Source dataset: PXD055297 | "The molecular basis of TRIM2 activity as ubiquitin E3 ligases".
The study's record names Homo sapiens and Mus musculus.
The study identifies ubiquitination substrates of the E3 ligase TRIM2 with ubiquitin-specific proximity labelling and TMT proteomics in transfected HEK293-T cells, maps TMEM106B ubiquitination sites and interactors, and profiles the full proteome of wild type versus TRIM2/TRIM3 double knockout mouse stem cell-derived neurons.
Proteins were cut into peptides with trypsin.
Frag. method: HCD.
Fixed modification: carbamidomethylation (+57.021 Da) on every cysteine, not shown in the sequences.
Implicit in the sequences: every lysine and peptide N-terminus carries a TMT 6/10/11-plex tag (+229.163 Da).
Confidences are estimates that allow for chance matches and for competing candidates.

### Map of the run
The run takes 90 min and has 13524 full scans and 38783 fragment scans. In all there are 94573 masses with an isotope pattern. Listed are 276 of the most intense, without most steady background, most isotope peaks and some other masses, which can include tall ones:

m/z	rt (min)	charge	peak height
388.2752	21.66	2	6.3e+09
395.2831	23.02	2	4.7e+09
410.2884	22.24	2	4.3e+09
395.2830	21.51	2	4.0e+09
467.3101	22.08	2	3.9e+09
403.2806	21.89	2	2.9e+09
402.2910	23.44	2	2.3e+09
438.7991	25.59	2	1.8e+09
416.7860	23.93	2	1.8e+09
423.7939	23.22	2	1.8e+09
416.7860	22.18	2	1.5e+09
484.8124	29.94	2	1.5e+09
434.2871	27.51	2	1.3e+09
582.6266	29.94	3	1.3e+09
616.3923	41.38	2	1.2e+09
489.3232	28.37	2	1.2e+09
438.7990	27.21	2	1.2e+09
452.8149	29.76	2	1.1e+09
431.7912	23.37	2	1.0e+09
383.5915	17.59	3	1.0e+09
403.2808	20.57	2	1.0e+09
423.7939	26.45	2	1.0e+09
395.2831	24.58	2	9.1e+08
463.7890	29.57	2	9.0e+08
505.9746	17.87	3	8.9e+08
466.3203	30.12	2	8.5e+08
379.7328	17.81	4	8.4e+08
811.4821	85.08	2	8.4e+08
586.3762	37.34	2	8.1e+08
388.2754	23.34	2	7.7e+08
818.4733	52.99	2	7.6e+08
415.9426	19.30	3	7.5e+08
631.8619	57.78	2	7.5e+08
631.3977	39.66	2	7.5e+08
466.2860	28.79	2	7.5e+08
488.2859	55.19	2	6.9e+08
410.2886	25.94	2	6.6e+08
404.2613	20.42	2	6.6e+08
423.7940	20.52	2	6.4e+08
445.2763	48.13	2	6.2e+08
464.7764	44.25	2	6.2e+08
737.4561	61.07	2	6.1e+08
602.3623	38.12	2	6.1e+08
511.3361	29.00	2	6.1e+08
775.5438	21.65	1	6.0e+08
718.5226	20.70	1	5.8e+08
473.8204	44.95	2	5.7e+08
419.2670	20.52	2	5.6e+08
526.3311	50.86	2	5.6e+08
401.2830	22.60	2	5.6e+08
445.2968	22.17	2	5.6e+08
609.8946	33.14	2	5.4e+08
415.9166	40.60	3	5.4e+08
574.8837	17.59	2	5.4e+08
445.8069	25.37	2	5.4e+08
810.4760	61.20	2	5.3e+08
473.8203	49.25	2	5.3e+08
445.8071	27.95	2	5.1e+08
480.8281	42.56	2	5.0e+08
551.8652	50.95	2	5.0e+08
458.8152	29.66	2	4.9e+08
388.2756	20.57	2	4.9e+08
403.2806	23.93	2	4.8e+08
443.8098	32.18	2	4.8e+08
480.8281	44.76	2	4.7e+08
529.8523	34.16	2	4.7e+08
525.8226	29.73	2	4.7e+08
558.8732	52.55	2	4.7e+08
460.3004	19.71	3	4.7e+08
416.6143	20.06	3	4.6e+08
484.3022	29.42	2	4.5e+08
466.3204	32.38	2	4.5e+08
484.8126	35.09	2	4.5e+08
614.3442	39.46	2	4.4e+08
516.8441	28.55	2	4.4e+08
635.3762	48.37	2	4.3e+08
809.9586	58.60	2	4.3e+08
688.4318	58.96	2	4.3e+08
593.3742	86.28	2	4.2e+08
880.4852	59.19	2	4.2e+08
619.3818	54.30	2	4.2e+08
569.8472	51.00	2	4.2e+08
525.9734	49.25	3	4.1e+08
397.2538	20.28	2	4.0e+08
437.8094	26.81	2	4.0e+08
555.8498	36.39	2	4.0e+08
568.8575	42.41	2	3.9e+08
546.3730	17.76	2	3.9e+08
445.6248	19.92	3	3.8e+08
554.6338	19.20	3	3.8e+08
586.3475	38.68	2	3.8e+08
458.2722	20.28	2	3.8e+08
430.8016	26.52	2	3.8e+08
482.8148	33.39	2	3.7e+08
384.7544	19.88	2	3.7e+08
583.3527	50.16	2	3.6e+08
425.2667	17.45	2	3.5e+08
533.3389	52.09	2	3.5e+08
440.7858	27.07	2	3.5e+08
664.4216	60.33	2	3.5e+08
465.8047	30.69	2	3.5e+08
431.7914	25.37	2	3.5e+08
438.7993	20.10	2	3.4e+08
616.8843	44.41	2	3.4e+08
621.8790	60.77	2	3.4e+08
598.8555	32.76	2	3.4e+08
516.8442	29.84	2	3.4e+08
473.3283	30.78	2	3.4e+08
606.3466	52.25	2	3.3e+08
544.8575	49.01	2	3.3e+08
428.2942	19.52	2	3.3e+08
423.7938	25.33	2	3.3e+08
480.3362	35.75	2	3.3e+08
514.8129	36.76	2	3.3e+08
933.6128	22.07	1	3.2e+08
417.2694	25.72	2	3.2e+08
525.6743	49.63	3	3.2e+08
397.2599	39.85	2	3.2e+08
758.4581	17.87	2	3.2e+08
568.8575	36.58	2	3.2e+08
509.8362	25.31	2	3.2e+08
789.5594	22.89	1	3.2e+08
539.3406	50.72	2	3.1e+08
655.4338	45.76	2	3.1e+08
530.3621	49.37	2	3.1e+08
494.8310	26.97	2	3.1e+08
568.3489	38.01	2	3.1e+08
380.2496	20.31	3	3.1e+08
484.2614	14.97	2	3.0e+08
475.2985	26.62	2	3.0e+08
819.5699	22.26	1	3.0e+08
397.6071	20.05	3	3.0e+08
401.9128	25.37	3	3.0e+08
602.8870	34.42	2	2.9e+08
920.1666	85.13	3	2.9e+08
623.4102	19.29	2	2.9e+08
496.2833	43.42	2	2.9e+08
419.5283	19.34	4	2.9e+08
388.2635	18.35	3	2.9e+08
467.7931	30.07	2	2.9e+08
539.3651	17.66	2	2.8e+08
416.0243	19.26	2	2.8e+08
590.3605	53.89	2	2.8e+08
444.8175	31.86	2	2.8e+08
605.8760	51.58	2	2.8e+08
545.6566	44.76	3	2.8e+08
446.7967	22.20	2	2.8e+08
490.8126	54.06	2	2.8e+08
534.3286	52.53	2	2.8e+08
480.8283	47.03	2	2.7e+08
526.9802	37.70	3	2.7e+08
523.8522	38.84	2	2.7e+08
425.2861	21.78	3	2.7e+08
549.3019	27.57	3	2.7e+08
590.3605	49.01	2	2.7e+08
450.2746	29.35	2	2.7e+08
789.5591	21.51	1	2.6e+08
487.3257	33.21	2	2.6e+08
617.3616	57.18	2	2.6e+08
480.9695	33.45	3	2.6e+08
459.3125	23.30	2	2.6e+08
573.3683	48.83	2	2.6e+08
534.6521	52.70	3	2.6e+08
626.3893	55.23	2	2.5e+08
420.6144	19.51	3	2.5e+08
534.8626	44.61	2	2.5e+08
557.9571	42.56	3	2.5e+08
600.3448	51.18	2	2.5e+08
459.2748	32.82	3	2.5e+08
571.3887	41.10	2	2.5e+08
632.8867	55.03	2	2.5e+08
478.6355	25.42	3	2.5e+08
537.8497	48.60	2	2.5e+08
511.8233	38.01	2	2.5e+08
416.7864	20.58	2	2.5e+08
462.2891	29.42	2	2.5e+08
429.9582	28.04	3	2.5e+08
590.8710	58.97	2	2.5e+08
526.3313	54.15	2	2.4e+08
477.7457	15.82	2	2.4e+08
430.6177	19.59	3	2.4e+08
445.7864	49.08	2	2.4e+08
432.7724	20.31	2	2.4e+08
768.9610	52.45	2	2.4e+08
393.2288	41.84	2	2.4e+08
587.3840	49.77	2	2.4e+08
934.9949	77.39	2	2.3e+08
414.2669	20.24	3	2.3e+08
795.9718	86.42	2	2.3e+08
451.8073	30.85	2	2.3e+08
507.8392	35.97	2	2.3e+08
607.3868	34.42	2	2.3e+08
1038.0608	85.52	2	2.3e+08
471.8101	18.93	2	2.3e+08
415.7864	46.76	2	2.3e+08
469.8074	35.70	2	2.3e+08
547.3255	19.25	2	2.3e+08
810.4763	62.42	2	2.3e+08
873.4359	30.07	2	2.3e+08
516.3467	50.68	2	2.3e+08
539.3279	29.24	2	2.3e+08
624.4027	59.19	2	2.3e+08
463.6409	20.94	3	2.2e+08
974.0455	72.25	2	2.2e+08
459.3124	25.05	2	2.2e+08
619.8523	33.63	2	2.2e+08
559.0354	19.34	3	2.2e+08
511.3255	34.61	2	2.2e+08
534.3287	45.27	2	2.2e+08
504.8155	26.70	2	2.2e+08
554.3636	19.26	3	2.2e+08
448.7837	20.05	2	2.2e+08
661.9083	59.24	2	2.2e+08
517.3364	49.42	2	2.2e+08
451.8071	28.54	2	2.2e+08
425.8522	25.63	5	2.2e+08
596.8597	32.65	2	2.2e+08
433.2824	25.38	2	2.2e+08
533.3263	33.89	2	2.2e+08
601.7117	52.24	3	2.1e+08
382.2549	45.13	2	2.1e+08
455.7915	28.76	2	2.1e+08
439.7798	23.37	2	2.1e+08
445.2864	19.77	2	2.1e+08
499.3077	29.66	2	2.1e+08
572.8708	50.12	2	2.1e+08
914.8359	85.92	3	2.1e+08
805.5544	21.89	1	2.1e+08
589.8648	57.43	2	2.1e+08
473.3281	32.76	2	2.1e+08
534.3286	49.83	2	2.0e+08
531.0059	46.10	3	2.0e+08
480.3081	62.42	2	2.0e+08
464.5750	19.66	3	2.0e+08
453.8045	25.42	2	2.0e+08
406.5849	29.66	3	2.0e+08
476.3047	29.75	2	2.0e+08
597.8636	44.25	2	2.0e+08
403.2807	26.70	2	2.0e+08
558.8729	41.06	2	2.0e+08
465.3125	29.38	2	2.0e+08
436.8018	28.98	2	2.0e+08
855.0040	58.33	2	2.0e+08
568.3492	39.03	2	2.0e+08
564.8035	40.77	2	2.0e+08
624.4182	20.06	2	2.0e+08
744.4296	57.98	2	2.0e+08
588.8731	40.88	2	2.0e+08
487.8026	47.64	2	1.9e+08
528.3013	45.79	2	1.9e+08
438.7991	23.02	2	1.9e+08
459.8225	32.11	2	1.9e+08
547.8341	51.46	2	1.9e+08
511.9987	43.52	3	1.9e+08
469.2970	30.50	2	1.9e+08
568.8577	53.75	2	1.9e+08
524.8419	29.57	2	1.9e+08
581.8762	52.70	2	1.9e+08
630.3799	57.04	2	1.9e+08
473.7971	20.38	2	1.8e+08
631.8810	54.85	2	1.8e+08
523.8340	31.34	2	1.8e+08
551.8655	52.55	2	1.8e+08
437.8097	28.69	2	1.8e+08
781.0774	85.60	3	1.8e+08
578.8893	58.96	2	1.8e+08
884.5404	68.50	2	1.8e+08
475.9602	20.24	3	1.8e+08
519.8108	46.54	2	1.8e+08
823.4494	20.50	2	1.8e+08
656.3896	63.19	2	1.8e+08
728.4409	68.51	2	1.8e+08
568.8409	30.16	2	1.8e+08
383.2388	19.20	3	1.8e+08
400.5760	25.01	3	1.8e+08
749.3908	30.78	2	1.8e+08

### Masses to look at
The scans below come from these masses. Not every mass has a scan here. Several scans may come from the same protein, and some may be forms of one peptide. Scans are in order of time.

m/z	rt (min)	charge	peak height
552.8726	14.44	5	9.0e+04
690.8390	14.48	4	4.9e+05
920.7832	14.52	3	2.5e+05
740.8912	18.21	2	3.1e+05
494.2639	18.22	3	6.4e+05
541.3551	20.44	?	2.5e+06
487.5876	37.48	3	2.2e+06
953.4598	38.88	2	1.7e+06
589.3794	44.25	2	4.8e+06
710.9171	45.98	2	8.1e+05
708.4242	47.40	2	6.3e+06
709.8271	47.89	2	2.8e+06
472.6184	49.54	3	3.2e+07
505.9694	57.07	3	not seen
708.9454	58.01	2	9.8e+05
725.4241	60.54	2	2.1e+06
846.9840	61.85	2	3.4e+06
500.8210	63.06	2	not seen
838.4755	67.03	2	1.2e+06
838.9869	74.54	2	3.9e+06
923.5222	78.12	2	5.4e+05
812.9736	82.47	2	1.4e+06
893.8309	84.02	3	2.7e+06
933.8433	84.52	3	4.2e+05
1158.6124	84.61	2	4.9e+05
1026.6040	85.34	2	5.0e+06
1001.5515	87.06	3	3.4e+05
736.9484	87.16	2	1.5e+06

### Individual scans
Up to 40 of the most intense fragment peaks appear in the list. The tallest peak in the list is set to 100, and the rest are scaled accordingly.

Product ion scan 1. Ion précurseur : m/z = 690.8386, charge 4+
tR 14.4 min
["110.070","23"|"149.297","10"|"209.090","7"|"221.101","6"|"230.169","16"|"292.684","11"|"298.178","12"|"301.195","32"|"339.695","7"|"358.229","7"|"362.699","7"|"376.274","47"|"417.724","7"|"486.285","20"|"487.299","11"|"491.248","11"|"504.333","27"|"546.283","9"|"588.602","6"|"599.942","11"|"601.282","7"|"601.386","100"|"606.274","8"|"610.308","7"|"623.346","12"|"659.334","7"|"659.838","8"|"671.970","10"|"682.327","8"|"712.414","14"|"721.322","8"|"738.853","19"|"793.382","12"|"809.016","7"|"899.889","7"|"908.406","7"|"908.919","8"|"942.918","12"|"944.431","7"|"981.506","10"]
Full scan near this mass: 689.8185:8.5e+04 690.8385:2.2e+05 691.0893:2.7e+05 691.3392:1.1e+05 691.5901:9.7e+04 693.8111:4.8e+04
Peptide call: QQHTQEHTQEHSDSQEPQK (confidence 99%)
Fragment matches: 601.39 = y3, 376.27 = y1, 301.20 = y3 2+, 504.33 = y2, 110.07 = immonium H, 486.29 = b2, 738.85 = b10 2+, 230.17 = intact tag, 712.41 = y4-H2O, 623.35 = b3, 942.92 = b14-H2O 2+, 487.30 = y2-NH3, 491.25 = b6 2+, 292.68 = y3-NH3 2+, 981.51 = b6, 417.72 = b5-H2O 2+, 908.41 = b13 2+, 899.89 = b13-NH3 2+, 362.70 = b4 2+, 610.31 = b8 2+, 358.23 = b1

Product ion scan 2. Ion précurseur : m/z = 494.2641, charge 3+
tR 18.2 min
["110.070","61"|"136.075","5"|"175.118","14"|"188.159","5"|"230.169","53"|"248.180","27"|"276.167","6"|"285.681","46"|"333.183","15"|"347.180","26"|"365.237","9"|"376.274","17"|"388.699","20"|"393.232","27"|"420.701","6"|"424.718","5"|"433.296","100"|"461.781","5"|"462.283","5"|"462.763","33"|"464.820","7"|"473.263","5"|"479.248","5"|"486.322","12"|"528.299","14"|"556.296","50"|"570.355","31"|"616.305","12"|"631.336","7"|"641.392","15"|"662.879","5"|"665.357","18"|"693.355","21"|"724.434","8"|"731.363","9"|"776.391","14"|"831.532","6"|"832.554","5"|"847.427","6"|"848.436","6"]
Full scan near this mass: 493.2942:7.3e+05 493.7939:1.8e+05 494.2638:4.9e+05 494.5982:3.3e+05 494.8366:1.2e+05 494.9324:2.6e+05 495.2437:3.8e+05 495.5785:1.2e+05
Peptide call: YYHM(ox)AHGK (confidence 99%)
Fragment matches: 433.30 = y2, 110.07 = immonium H, 230.17 = intact tag, 556.30 = b2, 285.68 = y3 2+, 570.36 = y3, 393.23 = b1, 347.18 = b3 2+, 693.36 = b3, 665.36 = a3, 376.27 = y1, 641.39 = y4, 528.30 = a2, 776.39 = b4-CH4SO, 365.24 = a1, 420.70 = b4 2+, 848.44 = b5-CH4SO iso1, 847.43 = b5-CH4SO, 136.08 = immonium Y

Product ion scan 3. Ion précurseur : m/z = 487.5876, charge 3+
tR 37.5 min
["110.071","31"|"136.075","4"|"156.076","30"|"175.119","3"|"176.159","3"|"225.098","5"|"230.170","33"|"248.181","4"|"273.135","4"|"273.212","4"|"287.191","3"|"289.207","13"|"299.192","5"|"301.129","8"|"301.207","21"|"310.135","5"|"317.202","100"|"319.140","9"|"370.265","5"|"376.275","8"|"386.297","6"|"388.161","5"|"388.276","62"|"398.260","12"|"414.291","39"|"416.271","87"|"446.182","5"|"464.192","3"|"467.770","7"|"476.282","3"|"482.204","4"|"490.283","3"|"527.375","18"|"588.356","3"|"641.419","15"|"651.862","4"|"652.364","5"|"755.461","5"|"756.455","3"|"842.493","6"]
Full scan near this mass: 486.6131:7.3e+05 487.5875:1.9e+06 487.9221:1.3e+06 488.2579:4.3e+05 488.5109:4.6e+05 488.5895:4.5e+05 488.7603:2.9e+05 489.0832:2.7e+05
Peptide call: ALLNNSHYYH (confidence 99%)
Fragment matches: 414.29 = b2, 230.17 = intact tag, 110.07 = immonium H, 156.08 = y1, 301.21 = b1, 527.38 = b3, 641.42 = b4, 319.14 = y2, 301.13 = y2-H2O, 842.49 = b6, 386.30 = a2, 310.14 = y4 2+, 755.46 = b5, 388.16 = internal SHY, 482.20 = y3, 273.21 = a1, 136.08 = immonium Y, 464.19 = y3-H2O, 490.28 = b7 2+

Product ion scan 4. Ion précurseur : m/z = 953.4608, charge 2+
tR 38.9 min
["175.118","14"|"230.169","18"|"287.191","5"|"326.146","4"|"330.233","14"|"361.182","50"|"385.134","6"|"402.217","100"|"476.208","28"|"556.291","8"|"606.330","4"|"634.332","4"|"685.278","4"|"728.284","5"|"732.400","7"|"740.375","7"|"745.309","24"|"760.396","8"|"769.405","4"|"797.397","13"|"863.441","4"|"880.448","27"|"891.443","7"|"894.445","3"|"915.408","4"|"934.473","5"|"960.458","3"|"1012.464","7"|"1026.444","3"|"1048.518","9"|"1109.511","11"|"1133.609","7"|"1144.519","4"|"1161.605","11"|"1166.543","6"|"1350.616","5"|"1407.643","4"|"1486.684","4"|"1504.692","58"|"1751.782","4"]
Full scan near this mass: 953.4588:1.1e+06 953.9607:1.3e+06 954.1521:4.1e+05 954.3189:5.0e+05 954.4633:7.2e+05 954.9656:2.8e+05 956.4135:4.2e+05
Peptide call: GDPGPSGPPGIPGDDGER (confidence 99%)
Fragment matches: 402.22 = b2, 1504.69 = y16, 361.18 = y3, 476.21 = y4, 745.31 = y7, 230.17 = intact tag, 175.12 = y1, 797.40 = b7, 1161.61 = b11, 1109.51 = y11, 1048.52 = b10, 556.29 = b4, 1133.61 = a11, 1012.46 = y10, 740.38 = b6, 1166.54 = y12, 385.13 = internal PGDD, 1350.62 = y14, 728.28 = y7-NH3, 287.19 = b1, 1407.64 = y15, 1486.68 = y16-H2O, 915.41 = y9, 769.41 = a7, 894.45 = b8

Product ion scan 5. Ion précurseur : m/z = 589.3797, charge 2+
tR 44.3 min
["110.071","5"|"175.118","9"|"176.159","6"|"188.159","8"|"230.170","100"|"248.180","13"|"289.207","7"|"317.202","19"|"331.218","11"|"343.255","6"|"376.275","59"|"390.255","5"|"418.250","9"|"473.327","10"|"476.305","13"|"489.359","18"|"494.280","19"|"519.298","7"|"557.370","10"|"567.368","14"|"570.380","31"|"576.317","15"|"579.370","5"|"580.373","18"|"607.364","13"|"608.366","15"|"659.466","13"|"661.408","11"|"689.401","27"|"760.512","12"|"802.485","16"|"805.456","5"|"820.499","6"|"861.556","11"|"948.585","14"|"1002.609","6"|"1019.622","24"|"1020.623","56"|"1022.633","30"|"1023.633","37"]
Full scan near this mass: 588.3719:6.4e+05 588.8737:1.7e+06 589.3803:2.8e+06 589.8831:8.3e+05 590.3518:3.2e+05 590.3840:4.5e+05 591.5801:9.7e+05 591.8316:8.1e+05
Peptide call: STTGLLK (confidence 99%)
Fragment matches: 230.17 = intact tag, 376.28 = y1, 689.40 = b5, 317.20 = b1, 580.37 = precursor-H2O 2+, 489.36 = y2, 802.49 = b6, 576.32 = b4, 659.47 = y4, 760.51 = y5, 661.41 = a5, 861.56 = y6, 418.25 = b2, 519.30 = b3, 289.21 = a1, 390.26 = a2

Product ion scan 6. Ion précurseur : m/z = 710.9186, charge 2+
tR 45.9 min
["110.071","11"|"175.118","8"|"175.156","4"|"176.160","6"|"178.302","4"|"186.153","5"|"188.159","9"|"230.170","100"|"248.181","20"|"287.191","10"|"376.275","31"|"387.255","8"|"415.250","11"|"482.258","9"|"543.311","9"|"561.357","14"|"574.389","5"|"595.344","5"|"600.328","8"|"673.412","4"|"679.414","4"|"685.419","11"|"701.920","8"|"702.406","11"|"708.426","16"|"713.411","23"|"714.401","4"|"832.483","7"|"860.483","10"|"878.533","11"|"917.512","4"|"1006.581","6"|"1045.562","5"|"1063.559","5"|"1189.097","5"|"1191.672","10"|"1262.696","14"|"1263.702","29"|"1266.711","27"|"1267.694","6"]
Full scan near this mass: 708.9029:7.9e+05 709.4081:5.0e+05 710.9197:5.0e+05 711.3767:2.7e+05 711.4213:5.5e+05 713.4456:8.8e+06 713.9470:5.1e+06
Peptide call: GQQGLFGQK (confidence 99%)
Fragment matches: 230.17 = intact tag, 376.28 = y1, 713.41 = b5, 708.43 = y4, 561.36 = y3, 702.41 = precursor-NH3 2+, 415.25 = b2, 878.53 = y6, 685.42 = a5, 287.19 = b1, 860.48 = b6, 543.31 = b3, 600.33 = b4, 701.92 = precursor-H2O 2+, 387.26 = a2, 832.48 = a6, 1006.58 = y7, 1045.56 = b8, 917.51 = b7

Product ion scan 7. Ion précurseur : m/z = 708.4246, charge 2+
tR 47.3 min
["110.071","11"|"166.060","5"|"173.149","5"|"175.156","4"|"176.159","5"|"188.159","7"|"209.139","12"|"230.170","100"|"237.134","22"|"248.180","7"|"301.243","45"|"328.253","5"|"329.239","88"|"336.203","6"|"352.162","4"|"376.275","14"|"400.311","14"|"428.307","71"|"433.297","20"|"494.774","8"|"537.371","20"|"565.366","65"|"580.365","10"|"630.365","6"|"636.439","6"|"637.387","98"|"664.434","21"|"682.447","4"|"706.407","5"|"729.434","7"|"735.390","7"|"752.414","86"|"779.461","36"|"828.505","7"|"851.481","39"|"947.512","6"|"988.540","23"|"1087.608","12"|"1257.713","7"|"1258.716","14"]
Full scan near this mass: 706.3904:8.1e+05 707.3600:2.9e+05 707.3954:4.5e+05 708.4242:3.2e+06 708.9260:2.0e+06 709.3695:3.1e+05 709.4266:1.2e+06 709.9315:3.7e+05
Peptide call: VVHVN(deam)GFGK (confidence 99%)
Fragment matches: 230.17 = intact tag, 637.39 = y4, 329.24 = b1, 752.41 = y5, 428.31 = b2, 565.37 = b3, 301.24 = a1, 851.48 = y6, 779.46 = b5, 988.54 = y7, 237.13 = internal VH, 664.43 = b4, 537.37 = a3, 433.30 = y2, 376.28 = y1, 400.31 = a2, 209.14 = internal VH-CO, 1087.61 = y8, 110.07 = immonium H, 580.37 = y3, 494.77 = y7 2+, 735.39 = y5-NH3, 636.44 = a4, 336.20 = internal VHV, 352.16 = internal HVN(deam)

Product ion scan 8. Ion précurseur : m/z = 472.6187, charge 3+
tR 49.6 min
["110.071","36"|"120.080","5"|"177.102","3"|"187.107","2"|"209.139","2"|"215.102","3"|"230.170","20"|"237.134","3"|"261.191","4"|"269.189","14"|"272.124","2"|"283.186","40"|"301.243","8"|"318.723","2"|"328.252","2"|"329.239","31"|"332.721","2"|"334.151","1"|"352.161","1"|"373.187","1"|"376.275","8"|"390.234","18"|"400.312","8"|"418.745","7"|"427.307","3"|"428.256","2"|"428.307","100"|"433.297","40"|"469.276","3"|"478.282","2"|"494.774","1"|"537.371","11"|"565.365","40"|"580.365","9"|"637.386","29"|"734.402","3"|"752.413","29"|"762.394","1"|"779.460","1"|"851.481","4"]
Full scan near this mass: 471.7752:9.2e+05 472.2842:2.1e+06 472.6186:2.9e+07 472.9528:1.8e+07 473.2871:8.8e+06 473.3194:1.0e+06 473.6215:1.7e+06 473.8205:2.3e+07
The same neutral mass as scan 7, at another charge, but 2 min later. The peaks in common include that scan's b5, y1, y2, y3, y4, y5, y6 and y7 2+.
Peptide call: VVHVN(deam)GFGK (confidence 99%)
Fragment matches: 428.31 = b2, 565.37 = b3, 283.19 = b3 2+, 433.30 = y2, 110.07 = immonium H, 329.24 = b1, 752.41 = y5, 637.39 = y4, 230.17 = intact tag, 390.23 = b5 2+, 537.37 = a3, 580.37 = y3, 376.28 = y1, 301.24 = a1, 400.31 = a2, 418.75 = b6 2+, 120.08 = immonium F, 851.48 = y6, 237.13 = internal VH, 215.10 = internal VN(deam), 272.12 = internal VN(deam)G, 332.72 = b4 2+, 209.14 = internal VH-CO, 187.11 = internal VN(deam)-CO, 352.16 = internal HVN(deam), 779.46 = b5, 494.77 = y7 2+

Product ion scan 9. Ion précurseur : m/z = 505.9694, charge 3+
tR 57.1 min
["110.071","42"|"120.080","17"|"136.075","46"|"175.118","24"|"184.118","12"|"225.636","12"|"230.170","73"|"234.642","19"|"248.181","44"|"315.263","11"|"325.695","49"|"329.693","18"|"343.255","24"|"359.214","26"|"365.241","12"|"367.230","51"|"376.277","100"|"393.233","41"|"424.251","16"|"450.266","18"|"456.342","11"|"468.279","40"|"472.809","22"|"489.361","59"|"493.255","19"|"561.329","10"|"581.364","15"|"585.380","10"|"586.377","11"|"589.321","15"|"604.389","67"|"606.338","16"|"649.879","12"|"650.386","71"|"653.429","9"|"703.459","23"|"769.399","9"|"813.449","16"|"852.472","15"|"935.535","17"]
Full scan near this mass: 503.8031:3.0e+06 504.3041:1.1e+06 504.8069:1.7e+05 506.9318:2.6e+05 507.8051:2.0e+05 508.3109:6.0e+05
Peptide call: HTLS(-h2o)YVDIK (confidence 90%)
Fragment matches: 376.28 = y1, 230.17 = intact tag, 650.39 = b4, 604.39 = y3, 489.36 = y2, 367.23 = b1, 325.70 = b4 2+, 136.08 = immonium Y, 110.07 = immonium H, 468.28 = b2, 703.46 = y4, 234.64 = b2 2+, 450.27 = b2-H2O, 935.54 = y6, 813.45 = b5, 581.36 = b3, 184.12 = b1 2+, 225.64 = b2-H2O 2+, 586.38 = y3-H2O

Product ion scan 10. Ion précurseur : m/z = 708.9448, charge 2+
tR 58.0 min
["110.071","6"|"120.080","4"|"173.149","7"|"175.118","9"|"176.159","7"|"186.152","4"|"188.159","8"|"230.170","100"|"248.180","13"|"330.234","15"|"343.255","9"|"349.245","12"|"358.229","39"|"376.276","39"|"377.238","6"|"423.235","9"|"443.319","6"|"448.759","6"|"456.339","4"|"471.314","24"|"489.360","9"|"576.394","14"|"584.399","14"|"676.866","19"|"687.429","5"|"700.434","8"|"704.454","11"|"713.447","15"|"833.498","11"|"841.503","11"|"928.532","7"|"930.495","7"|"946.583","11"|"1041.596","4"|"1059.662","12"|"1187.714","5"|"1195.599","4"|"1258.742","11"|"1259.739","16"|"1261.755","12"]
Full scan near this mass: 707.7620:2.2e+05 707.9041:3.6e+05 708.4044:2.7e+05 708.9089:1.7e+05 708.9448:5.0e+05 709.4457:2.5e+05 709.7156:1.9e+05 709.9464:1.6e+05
Peptide call: QLLEQSLK (confidence 99%)
Fragment matches: 230.17 = intact tag, 358.23 = b1, 376.28 = y1, 471.31 = b2, 330.23 = a1, 713.45 = b4, 584.40 = b3, 576.39 = y3, 1059.66 = y7, 833.50 = y5, 946.58 = y6, 704.45 = y4, 841.50 = b5, 489.36 = y2, 700.43 = precursor-NH3 2+, 928.53 = b6, 443.32 = a2, 687.43 = y4-NH3

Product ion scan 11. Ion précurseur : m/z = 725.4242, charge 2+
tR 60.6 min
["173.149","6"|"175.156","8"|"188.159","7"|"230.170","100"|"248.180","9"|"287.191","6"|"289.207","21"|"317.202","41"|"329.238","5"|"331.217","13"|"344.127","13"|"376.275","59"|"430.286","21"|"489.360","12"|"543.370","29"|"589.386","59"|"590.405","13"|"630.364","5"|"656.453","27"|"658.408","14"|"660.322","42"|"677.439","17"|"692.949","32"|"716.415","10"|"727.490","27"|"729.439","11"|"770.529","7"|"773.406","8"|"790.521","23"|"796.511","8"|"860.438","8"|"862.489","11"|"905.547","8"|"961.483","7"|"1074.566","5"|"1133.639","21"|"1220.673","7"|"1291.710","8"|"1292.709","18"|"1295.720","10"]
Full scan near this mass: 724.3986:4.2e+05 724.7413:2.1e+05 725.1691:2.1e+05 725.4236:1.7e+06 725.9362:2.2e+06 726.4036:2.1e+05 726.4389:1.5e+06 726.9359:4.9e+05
Peptide call: SPMDLSTIK (confidence 99%)
Fragment matches: 230.17 = intact tag, 376.28 = y1, 660.32 = b4, 317.20 = b1, 790.52 = y5, 289.21 = a1, 1133.64 = y8, 677.44 = y4, 344.13 = internal PMD, 590.41 = y3, 489.36 = y2, 716.42 = precursor-H2O 2+, 773.41 = b5, 860.44 = b6, 905.55 = y6, 961.48 = b7, 1074.57 = b8

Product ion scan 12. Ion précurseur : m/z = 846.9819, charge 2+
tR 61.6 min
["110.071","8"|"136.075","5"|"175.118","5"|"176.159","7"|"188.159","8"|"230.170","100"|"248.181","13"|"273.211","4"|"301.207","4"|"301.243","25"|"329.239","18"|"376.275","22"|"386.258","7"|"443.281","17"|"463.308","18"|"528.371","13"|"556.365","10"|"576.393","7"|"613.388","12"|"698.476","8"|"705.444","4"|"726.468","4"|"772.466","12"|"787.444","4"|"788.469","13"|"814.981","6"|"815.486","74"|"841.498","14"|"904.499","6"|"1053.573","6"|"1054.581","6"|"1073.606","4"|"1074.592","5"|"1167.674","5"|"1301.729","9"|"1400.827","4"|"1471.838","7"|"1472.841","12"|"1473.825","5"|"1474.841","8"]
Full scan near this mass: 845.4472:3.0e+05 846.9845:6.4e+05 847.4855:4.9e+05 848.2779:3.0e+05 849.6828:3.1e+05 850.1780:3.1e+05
Peptide call: VGGIGIDM(ox)EISK (confidence 99%)
Fragment matches: 230.17 = intact tag, 301.24 = a1, 376.28 = y1, 463.31 = y2, 329.24 = b1, 443.28 = b3, 841.50 = b7, 788.47 = y5-CH4SO, 528.37 = a4, 613.39 = b5, 556.37 = b4, 698.48 = a6, 576.39 = y3, 386.26 = b2, 1054.58 = b9-CH4SO iso1, 1053.57 = b9-CH4SO, 814.98 = precursor-CH4SO 2+, 726.47 = b6, 1073.61 = y8-CH4SO

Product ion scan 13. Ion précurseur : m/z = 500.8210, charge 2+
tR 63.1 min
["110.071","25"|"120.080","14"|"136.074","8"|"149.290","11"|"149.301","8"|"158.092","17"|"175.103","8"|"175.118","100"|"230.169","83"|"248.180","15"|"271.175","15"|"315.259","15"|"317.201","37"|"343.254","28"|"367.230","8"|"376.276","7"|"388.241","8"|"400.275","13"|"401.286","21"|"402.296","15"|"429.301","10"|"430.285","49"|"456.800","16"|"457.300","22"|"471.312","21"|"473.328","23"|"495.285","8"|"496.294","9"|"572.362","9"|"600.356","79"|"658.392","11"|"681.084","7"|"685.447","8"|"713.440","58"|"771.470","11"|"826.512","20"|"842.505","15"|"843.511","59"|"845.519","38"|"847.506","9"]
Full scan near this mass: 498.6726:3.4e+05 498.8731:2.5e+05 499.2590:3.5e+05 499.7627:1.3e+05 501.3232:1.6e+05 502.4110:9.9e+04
Peptide call: IGAELIR (confidence 70%) or LGAELIR (confidence 10%) or IGAELLR (confidence 10%)
Fragment matches for the first candidate: 175.12 = y1, 230.17 = intact tag, 600.36 = b4, 713.44 = b5, 343.25 = b1, 401.29 = y3, 471.31 = b3, 826.51 = b6, 158.09 = y1-NH3, 271.18 = y2-NH3, 315.26 = a1, 400.28 = b2, 658.39 = y6, 572.36 = a4, 685.45 = a5

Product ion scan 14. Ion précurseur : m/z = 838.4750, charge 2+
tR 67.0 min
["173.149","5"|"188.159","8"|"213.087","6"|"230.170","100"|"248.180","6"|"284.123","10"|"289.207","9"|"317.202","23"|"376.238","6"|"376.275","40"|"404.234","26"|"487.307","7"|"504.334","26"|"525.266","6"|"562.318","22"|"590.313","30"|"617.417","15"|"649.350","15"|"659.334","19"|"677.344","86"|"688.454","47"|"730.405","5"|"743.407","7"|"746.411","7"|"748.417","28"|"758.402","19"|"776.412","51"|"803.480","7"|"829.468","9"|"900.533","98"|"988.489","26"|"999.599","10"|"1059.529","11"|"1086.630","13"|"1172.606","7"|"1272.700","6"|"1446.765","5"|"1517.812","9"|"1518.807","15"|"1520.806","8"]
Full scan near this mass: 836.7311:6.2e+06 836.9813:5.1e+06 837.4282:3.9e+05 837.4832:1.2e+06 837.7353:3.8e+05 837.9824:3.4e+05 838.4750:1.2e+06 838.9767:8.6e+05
Peptide call: SSWSVPDALQK (confidence 99%)
Fragment matches: 230.17 = intact tag, 900.53 = y6, 677.34 = b4, 776.41 = b5, 688.45 = y4, 376.28 = y1, 590.31 = b3, 748.42 = a5, 504.33 = y2, 988.49 = b7, 404.23 = b2, 317.20 = b1, 562.32 = a3, 659.33 = b4-H2O, 758.40 = b5-H2O, 617.42 = y3, 649.35 = a4, 1086.63 = y8, 1059.53 = b8, 284.12 = internal PDA, 999.60 = y7, 289.21 = a1, 829.47 = precursor-H2O 2+, 1172.61 = b9, 487.31 = y2-NH3, 803.48 = y5, 376.24 = a2, 213.09 = internal PD, 525.27 = internal PDALQ

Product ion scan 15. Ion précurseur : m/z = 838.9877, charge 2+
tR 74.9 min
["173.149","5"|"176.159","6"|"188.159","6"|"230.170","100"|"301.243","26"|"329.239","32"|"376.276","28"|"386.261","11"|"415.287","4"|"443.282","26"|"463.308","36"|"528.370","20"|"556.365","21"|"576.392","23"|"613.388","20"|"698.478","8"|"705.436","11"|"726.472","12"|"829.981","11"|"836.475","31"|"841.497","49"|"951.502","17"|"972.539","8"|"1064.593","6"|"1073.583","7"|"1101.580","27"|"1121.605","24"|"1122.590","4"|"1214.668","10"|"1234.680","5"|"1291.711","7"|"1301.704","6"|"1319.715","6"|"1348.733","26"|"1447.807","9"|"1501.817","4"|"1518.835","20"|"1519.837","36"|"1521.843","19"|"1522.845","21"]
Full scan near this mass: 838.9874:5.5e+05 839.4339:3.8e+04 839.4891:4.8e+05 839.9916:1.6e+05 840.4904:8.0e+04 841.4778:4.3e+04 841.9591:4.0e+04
Against scan 12, the neutral mass is about 15.99 Da lighter. Recurring here: scan 12's b3, b4, b5, b6, b7, y1, y2 and y3.
Peptide call: VGGIGIDMEISK (confidence 99%)
Fragment matches: 230.17 = intact tag, 841.50 = b7, 463.31 = y2, 329.24 = b1, 836.48 = y5, 376.28 = y1, 1101.58 = b9, 443.28 = b3, 301.24 = a1, 1348.73 = y11, 1121.61 = y8, 576.39 = y3, 556.37 = b4, 613.39 = b5, 528.37 = a4, 951.50 = y6, 726.47 = b6, 829.98 = precursor-H2O 2+, 705.44 = y4, 386.26 = b2, 1214.67 = b10, 698.48 = a6, 972.54 = b8, 1291.71 = y10, 1073.58 = a9, 1301.70 = b11, 1064.59 = y7, 415.29 = a3

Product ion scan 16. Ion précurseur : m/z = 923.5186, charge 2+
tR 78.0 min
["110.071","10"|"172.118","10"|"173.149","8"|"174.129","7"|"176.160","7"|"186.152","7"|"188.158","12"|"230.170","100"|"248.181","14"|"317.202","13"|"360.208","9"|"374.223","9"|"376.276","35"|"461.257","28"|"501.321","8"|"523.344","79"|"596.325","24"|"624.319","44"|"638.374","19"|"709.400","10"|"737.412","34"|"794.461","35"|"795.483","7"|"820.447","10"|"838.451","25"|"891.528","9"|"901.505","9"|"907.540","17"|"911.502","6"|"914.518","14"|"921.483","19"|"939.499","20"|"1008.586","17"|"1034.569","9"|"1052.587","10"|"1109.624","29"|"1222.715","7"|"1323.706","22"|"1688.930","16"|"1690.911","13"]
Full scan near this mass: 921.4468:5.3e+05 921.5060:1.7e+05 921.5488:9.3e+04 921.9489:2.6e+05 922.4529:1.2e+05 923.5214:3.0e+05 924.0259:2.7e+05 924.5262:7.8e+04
Peptide call: SGSYITTIGVDFK (confidence 99%)
Fragment matches: 230.17 = intact tag, 523.34 = y2, 624.32 = b4, 376.28 = y1, 794.46 = y5, 737.41 = b5, 461.26 = b3, 838.45 = b6, 596.33 = a4, 1323.71 = b11, 939.50 = b7, 921.48 = b7-H2O, 638.37 = y3, 907.54 = y6, 1008.59 = y7, 914.52 = precursor-H2O 2+, 317.20 = b1, 1052.59 = b8, 820.45 = b6-H2O, 374.22 = b2, 1034.57 = b8-H2O, 1222.72 = y9, 911.50 = a7

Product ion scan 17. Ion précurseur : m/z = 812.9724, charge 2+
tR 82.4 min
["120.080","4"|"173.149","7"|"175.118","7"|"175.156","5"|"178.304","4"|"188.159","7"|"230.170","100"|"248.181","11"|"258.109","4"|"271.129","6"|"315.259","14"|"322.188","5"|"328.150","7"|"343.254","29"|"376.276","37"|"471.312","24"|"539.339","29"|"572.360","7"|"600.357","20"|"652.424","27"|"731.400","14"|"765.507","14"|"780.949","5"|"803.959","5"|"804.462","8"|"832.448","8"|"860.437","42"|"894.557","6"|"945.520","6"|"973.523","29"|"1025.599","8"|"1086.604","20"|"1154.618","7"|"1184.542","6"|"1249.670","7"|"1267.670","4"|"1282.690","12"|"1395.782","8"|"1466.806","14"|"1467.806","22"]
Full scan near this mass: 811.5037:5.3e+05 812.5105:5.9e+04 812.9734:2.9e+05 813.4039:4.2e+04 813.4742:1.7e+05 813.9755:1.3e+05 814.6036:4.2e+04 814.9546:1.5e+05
Peptide call: LQEMEILYK (confidence 99%)
Fragment matches: 230.17 = intact tag, 860.44 = b5, 376.28 = y1, 973.52 = b6, 539.34 = y2, 343.25 = b1, 652.42 = y3, 471.31 = b2, 600.36 = b3, 1086.60 = b7, 731.40 = b4, 765.51 = y4, 315.26 = a1, 1282.69 = y8, 804.46 = precursor-NH3 2+, 1025.60 = y6, 832.45 = a5, 1249.67 = b8, 572.36 = a3, 894.56 = y5, 803.96 = precursor-H2O 2+, 258.11 = internal QE

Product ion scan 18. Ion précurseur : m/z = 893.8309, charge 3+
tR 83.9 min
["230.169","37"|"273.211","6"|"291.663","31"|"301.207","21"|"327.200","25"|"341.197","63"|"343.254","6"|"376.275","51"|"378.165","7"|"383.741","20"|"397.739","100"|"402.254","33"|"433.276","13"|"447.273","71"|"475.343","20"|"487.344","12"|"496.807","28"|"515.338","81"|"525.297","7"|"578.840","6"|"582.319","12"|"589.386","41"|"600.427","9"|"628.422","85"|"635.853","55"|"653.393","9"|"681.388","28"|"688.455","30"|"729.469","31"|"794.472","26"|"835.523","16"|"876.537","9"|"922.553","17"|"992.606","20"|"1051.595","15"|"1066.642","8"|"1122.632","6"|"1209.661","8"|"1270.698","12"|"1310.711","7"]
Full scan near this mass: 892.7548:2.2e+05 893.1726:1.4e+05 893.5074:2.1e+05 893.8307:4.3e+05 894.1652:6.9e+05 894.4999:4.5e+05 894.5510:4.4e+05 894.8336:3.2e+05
Peptide call: GTHGVIVVYDVTSAESFVNVK (confidence 99%)
Fragment matches: 397.74 = b6 2+, 447.27 = b7 2+, 341.20 = b5 2+, 635.85 = b10 2+, 376.28 = y1, 589.39 = y3, 230.17 = intact tag, 291.66 = b4 2+, 688.46 = y4, 681.39 = b5, 496.81 = b8 2+, 794.47 = b6, 475.34 = y2, 992.61 = b8, 922.55 = y6, 835.52 = y5, 1051.60 = y7, 1270.70 = b10, 582.32 = b4, 653.39 = a5, 1209.66 = y9, 1310.71 = y10, 525.30 = b3, 378.17 = internal VYD, 1122.63 = y8

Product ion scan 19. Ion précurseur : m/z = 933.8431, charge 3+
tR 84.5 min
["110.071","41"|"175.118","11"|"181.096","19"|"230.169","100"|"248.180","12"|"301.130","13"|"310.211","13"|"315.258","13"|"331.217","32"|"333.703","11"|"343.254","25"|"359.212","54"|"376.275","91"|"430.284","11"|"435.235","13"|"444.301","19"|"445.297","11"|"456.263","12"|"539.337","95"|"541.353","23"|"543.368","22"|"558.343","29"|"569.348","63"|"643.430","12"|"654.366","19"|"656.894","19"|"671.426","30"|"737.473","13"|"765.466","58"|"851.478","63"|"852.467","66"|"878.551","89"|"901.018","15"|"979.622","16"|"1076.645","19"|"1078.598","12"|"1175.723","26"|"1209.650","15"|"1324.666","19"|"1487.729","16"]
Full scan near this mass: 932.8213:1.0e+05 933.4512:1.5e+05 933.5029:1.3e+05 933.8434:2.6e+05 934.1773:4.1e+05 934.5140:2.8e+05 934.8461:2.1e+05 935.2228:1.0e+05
Peptide call: EPIPVLPTVHYN(deam)MGGIPTNYK (confidence 95%) or EPIPVLPTVHYNMGGIPTN(deam)YK (confidence 5%)
Fragment matches for the first candidate: 230.17 = intact tag, 539.34 = y2, 376.28 = y1, 878.55 = b6, 851.48 = y5, 569.35 = b3, 765.47 = b5, 359.21 = b1, 110.07 = immonium H, 331.22 = a1, 1175.72 = b9, 541.35 = a3, 1324.67 = y10, 1076.65 = b8, 656.89 = b10 2+, 1487.73 = y11, 1209.65 = y9, 737.47 = a5, 435.24 = internal PTVH, 310.21 = internal IPV, 301.13 = internal HY, 456.26 = b2, 1078.60 = y8

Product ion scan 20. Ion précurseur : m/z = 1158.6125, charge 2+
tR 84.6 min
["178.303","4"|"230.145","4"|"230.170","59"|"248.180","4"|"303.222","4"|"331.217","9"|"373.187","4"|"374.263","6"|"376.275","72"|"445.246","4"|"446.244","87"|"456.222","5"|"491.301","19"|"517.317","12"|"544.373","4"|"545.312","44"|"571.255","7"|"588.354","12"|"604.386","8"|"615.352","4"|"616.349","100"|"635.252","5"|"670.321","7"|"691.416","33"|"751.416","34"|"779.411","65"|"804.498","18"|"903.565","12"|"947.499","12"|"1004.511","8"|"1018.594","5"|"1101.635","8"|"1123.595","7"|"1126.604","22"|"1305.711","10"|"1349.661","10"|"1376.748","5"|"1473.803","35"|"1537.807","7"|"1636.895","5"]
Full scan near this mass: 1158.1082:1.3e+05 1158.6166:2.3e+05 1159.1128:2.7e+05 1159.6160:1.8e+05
Peptide call: TDVAYPAGFM(ox)DVISIDK (confidence 99%)
Fragment matches: 616.35 = b4, 446.24 = b2, 376.28 = y1, 779.41 = b5, 230.17 = intact tag, 545.31 = b3, 1473.80 = y12-CH4SO, 751.42 = a5, 691.42 = y4, 1126.60 = precursor-CH4SO 2+, 491.30 = y2, 804.50 = y5, 903.57 = y6, 517.32 = a3, 947.50 = b7, 588.35 = a4, 1349.66 = b11-CH4SO, 331.22 = b1, 1101.64 = y8-CH4SO, 604.39 = y3, 1537.81 = y12, 1018.59 = y7, 635.25 = internal PAGFM(ox)D, 373.19 = internal PAGF, 303.22 = a1

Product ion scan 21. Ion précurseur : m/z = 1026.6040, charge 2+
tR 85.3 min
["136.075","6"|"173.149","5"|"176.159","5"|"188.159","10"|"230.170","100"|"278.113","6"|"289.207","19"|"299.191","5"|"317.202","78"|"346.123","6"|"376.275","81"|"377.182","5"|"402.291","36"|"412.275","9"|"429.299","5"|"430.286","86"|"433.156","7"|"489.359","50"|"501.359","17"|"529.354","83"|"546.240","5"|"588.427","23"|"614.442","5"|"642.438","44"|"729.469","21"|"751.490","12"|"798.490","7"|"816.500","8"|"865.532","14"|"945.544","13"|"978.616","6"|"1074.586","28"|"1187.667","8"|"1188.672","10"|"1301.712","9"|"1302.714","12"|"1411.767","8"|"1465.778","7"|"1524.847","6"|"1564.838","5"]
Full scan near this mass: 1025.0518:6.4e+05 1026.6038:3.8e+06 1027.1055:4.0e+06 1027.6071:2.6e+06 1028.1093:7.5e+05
Peptide call: SIVLSSEEINYVIK (confidence 99%)
Fragment matches: 230.17 = intact tag, 430.29 = b2, 529.35 = b3, 376.28 = y1, 317.20 = b1, 489.36 = y2, 642.44 = b4, 402.29 = a2, 1074.59 = b8, 588.43 = y3, 729.47 = b5, 289.21 = a1, 501.36 = a3, 865.53 = y5, 945.54 = b7, 751.49 = y4, 1302.71 = b10 iso1, 1188.67 = b9 iso1, 412.28 = b2-H2O, 1301.71 = b10, 1187.67 = b9, 816.50 = b6, 798.49 = b6-H2O, 433.16 = internal SSEE, 978.62 = y6, 136.08 = immonium Y, 346.12 = internal SEE, 278.11 = internal NY, 377.18 = internal NYV, 614.44 = a4

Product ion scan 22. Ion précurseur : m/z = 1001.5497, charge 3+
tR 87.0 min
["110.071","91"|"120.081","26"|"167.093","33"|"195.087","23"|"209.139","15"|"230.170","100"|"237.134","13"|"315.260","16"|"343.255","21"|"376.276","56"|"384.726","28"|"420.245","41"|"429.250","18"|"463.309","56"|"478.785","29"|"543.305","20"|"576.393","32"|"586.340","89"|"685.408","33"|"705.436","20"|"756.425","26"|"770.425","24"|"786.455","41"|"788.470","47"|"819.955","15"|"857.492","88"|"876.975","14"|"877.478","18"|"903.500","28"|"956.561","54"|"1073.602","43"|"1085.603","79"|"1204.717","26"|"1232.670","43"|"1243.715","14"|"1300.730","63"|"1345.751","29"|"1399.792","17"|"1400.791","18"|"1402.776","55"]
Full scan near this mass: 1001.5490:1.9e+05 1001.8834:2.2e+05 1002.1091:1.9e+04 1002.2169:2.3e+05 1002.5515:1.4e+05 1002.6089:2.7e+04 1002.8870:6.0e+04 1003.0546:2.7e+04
Relative to scan 12, the neutral mass is about 1309.68 Da heavier. Recurring here: that scan's y1, y2 and y3.
Peptide call: LGADVTAVEFLGHVGGIGIDM(ox)EISK (confidence 99%)
Fragment matches: 230.17 = intact tag, 110.07 = immonium H, 586.34 = b4, 857.49 = b7, 1085.60 = b9, 1300.73 = y11-CH4SO, 463.31 = y2, 376.28 = y1, 1402.78 = b12, 956.56 = b8, 788.47 = y5-CH4SO, 1232.67 = b10, 1073.60 = y8-CH4SO, 786.46 = b6, 167.09 = internal GH-CO, 685.41 = b5, 576.39 = y3, 1345.75 = b11, 903.50 = y6-CH4SO, 120.08 = immonium F, 770.43 = b13 2+, 195.09 = internal GH, 343.26 = b1, 705.44 = y4, 877.48 = y15-NH3 2+, 1400.79 = y12-CH4SO iso1, 1399.79 = y12-CH4SO, 315.26 = a1, 209.14 = internal HV-CO, 819.96 = b14 2+, 1243.72 = y10-CH4SO, 876.98 = b16 2+, 237.13 = internal HV

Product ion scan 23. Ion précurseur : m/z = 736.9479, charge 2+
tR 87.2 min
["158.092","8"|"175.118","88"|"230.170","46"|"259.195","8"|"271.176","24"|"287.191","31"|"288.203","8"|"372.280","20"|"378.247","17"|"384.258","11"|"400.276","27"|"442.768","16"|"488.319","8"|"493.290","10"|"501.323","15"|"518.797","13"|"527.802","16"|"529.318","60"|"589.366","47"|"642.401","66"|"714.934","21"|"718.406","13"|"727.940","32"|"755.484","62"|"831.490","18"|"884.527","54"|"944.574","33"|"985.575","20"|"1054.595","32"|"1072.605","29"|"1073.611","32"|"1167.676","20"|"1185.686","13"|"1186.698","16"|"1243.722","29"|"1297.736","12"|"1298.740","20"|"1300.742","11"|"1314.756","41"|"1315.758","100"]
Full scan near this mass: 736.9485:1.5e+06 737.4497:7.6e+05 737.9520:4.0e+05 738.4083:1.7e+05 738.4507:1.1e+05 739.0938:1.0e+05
Peptide call: GLELLETSLLR (confidence 99%)
Fragment matches: 175.12 = y1, 642.40 = b4, 755.48 = b5, 529.32 = b3, 884.53 = b6, 589.37 = y5, 230.17 = intact tag, 944.57 = y8, 727.94 = precursor-H2O 2+, 1054.60 = b8-H2O, 1073.61 = y9, 287.19 = b1, 1072.61 = b8, 400.28 = b2, 271.18 = y2-NH3, 372.28 = a2, 985.58 = b7, 1167.68 = b9-H2O, 831.49 = y7, 1186.70 = y10, 501.32 = a3, 1185.69 = b9, 718.41 = y6, 384.26 = y3-NH3, 259.20 = a1, 288.20 = y2, 488.32 = y4, 158.09 = y1-NH3

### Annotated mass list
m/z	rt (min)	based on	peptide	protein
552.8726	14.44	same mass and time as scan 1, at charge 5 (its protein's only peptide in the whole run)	QQHTQEHTQEHSDSQEPQK	Pex26 (rests on one peptide)
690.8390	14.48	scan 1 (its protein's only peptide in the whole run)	QQHTQEHTQEHSDSQEPQK	Pex26 (rests on one peptide)
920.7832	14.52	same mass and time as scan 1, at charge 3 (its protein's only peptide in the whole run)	QQHTQEHTQEHSDSQEPQK	Pex26 (rests on one peptide)
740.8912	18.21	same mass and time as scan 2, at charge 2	YYHM(ox)AHGK	Dld
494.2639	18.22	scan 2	YYHM(ox)AHGK	Dld
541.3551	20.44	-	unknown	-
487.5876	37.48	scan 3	ALLNNSHYYH	Dld
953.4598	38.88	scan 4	GDPGPSGPPGIPGDDGER	Col5a1
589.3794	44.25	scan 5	STTGLLK	Gnpat
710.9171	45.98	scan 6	GQQGLFGQK	Col5a1
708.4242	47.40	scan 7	VVHVN(deam)GFGK	Dld
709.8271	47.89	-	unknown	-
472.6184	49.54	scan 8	VVHVN(deam)GFGK	Dld
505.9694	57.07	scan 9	HTLS(-h2o)YVDIK	Sdha
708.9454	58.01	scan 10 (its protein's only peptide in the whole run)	QLLEQSLK	Cgnl1 (rests on one peptide)
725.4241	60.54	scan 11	SPMDLSTIK	Ep300
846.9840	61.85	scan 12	VGGIGIDM(ox)EISK	Dld
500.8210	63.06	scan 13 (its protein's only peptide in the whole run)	IGAELIR (I or L uncertain)	PKHD1 (or a close relative) (rests on one peptide)
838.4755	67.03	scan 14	SSWSVPDALQK	Stim2
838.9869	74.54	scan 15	VGGIGIDMEISK	Dld
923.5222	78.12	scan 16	SGSYITTIGVDFK	Rab35
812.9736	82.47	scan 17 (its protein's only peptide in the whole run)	LQEMEILYK	Kif1b (rests on one peptide)
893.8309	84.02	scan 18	GTHGVIVVYDVTSAESFVNVK	Rab35
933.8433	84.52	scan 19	EPIPVLPTVHYN(deam)MGGIPTNYK (site uncertain)	Sdha
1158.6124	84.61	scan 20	TDVAYPAGFM(ox)DVISIDK	a variant or close relative of Rps4x
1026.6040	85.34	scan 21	SIVLSSEEINYVIK	Gnpat
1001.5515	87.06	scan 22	LGADVTAVEFLGHVGGIGIDM(ox)EISK	Dld
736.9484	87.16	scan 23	GLELLETSLLR	Glmn

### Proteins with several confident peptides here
- Scans 2, 3, 7, 8, 12, 15 and 22: 5 peptides of Dihydrolipoyl dehydrogenase, mitochondrial (Dld, O08749). These scans cover residues 90-104, 147-155 and 235-259 of its 509 residues.
- Scans 4 and 6: 2 peptides of Collagen alpha-1(V) chain (Col5a1, O88207). These scans cover residues 646-663 and 1204-1212 of its 1838 residues.
- Scans 5 and 21: 2 peptides of Dihydroxyacetone phosphate acyltransferase (Gnpat, P98192). These scans cover residues 72-85 and 305-311 of its 678 residues.
- Scans 9 and 19: 2 peptides of Succinate dehydrogenase [ubiquinone] flavoprotein subunit, mitochondrial (Sdha, Q8K2B3). These scans cover residues 398-418 and 625-633 of its 664 residues.
- Scans 16 and 18: 2 peptides of Ras-related protein Rab-35 (Rab35, Q6PHN9). These scans cover residues 34-46 and 80-100 of its 201 residues.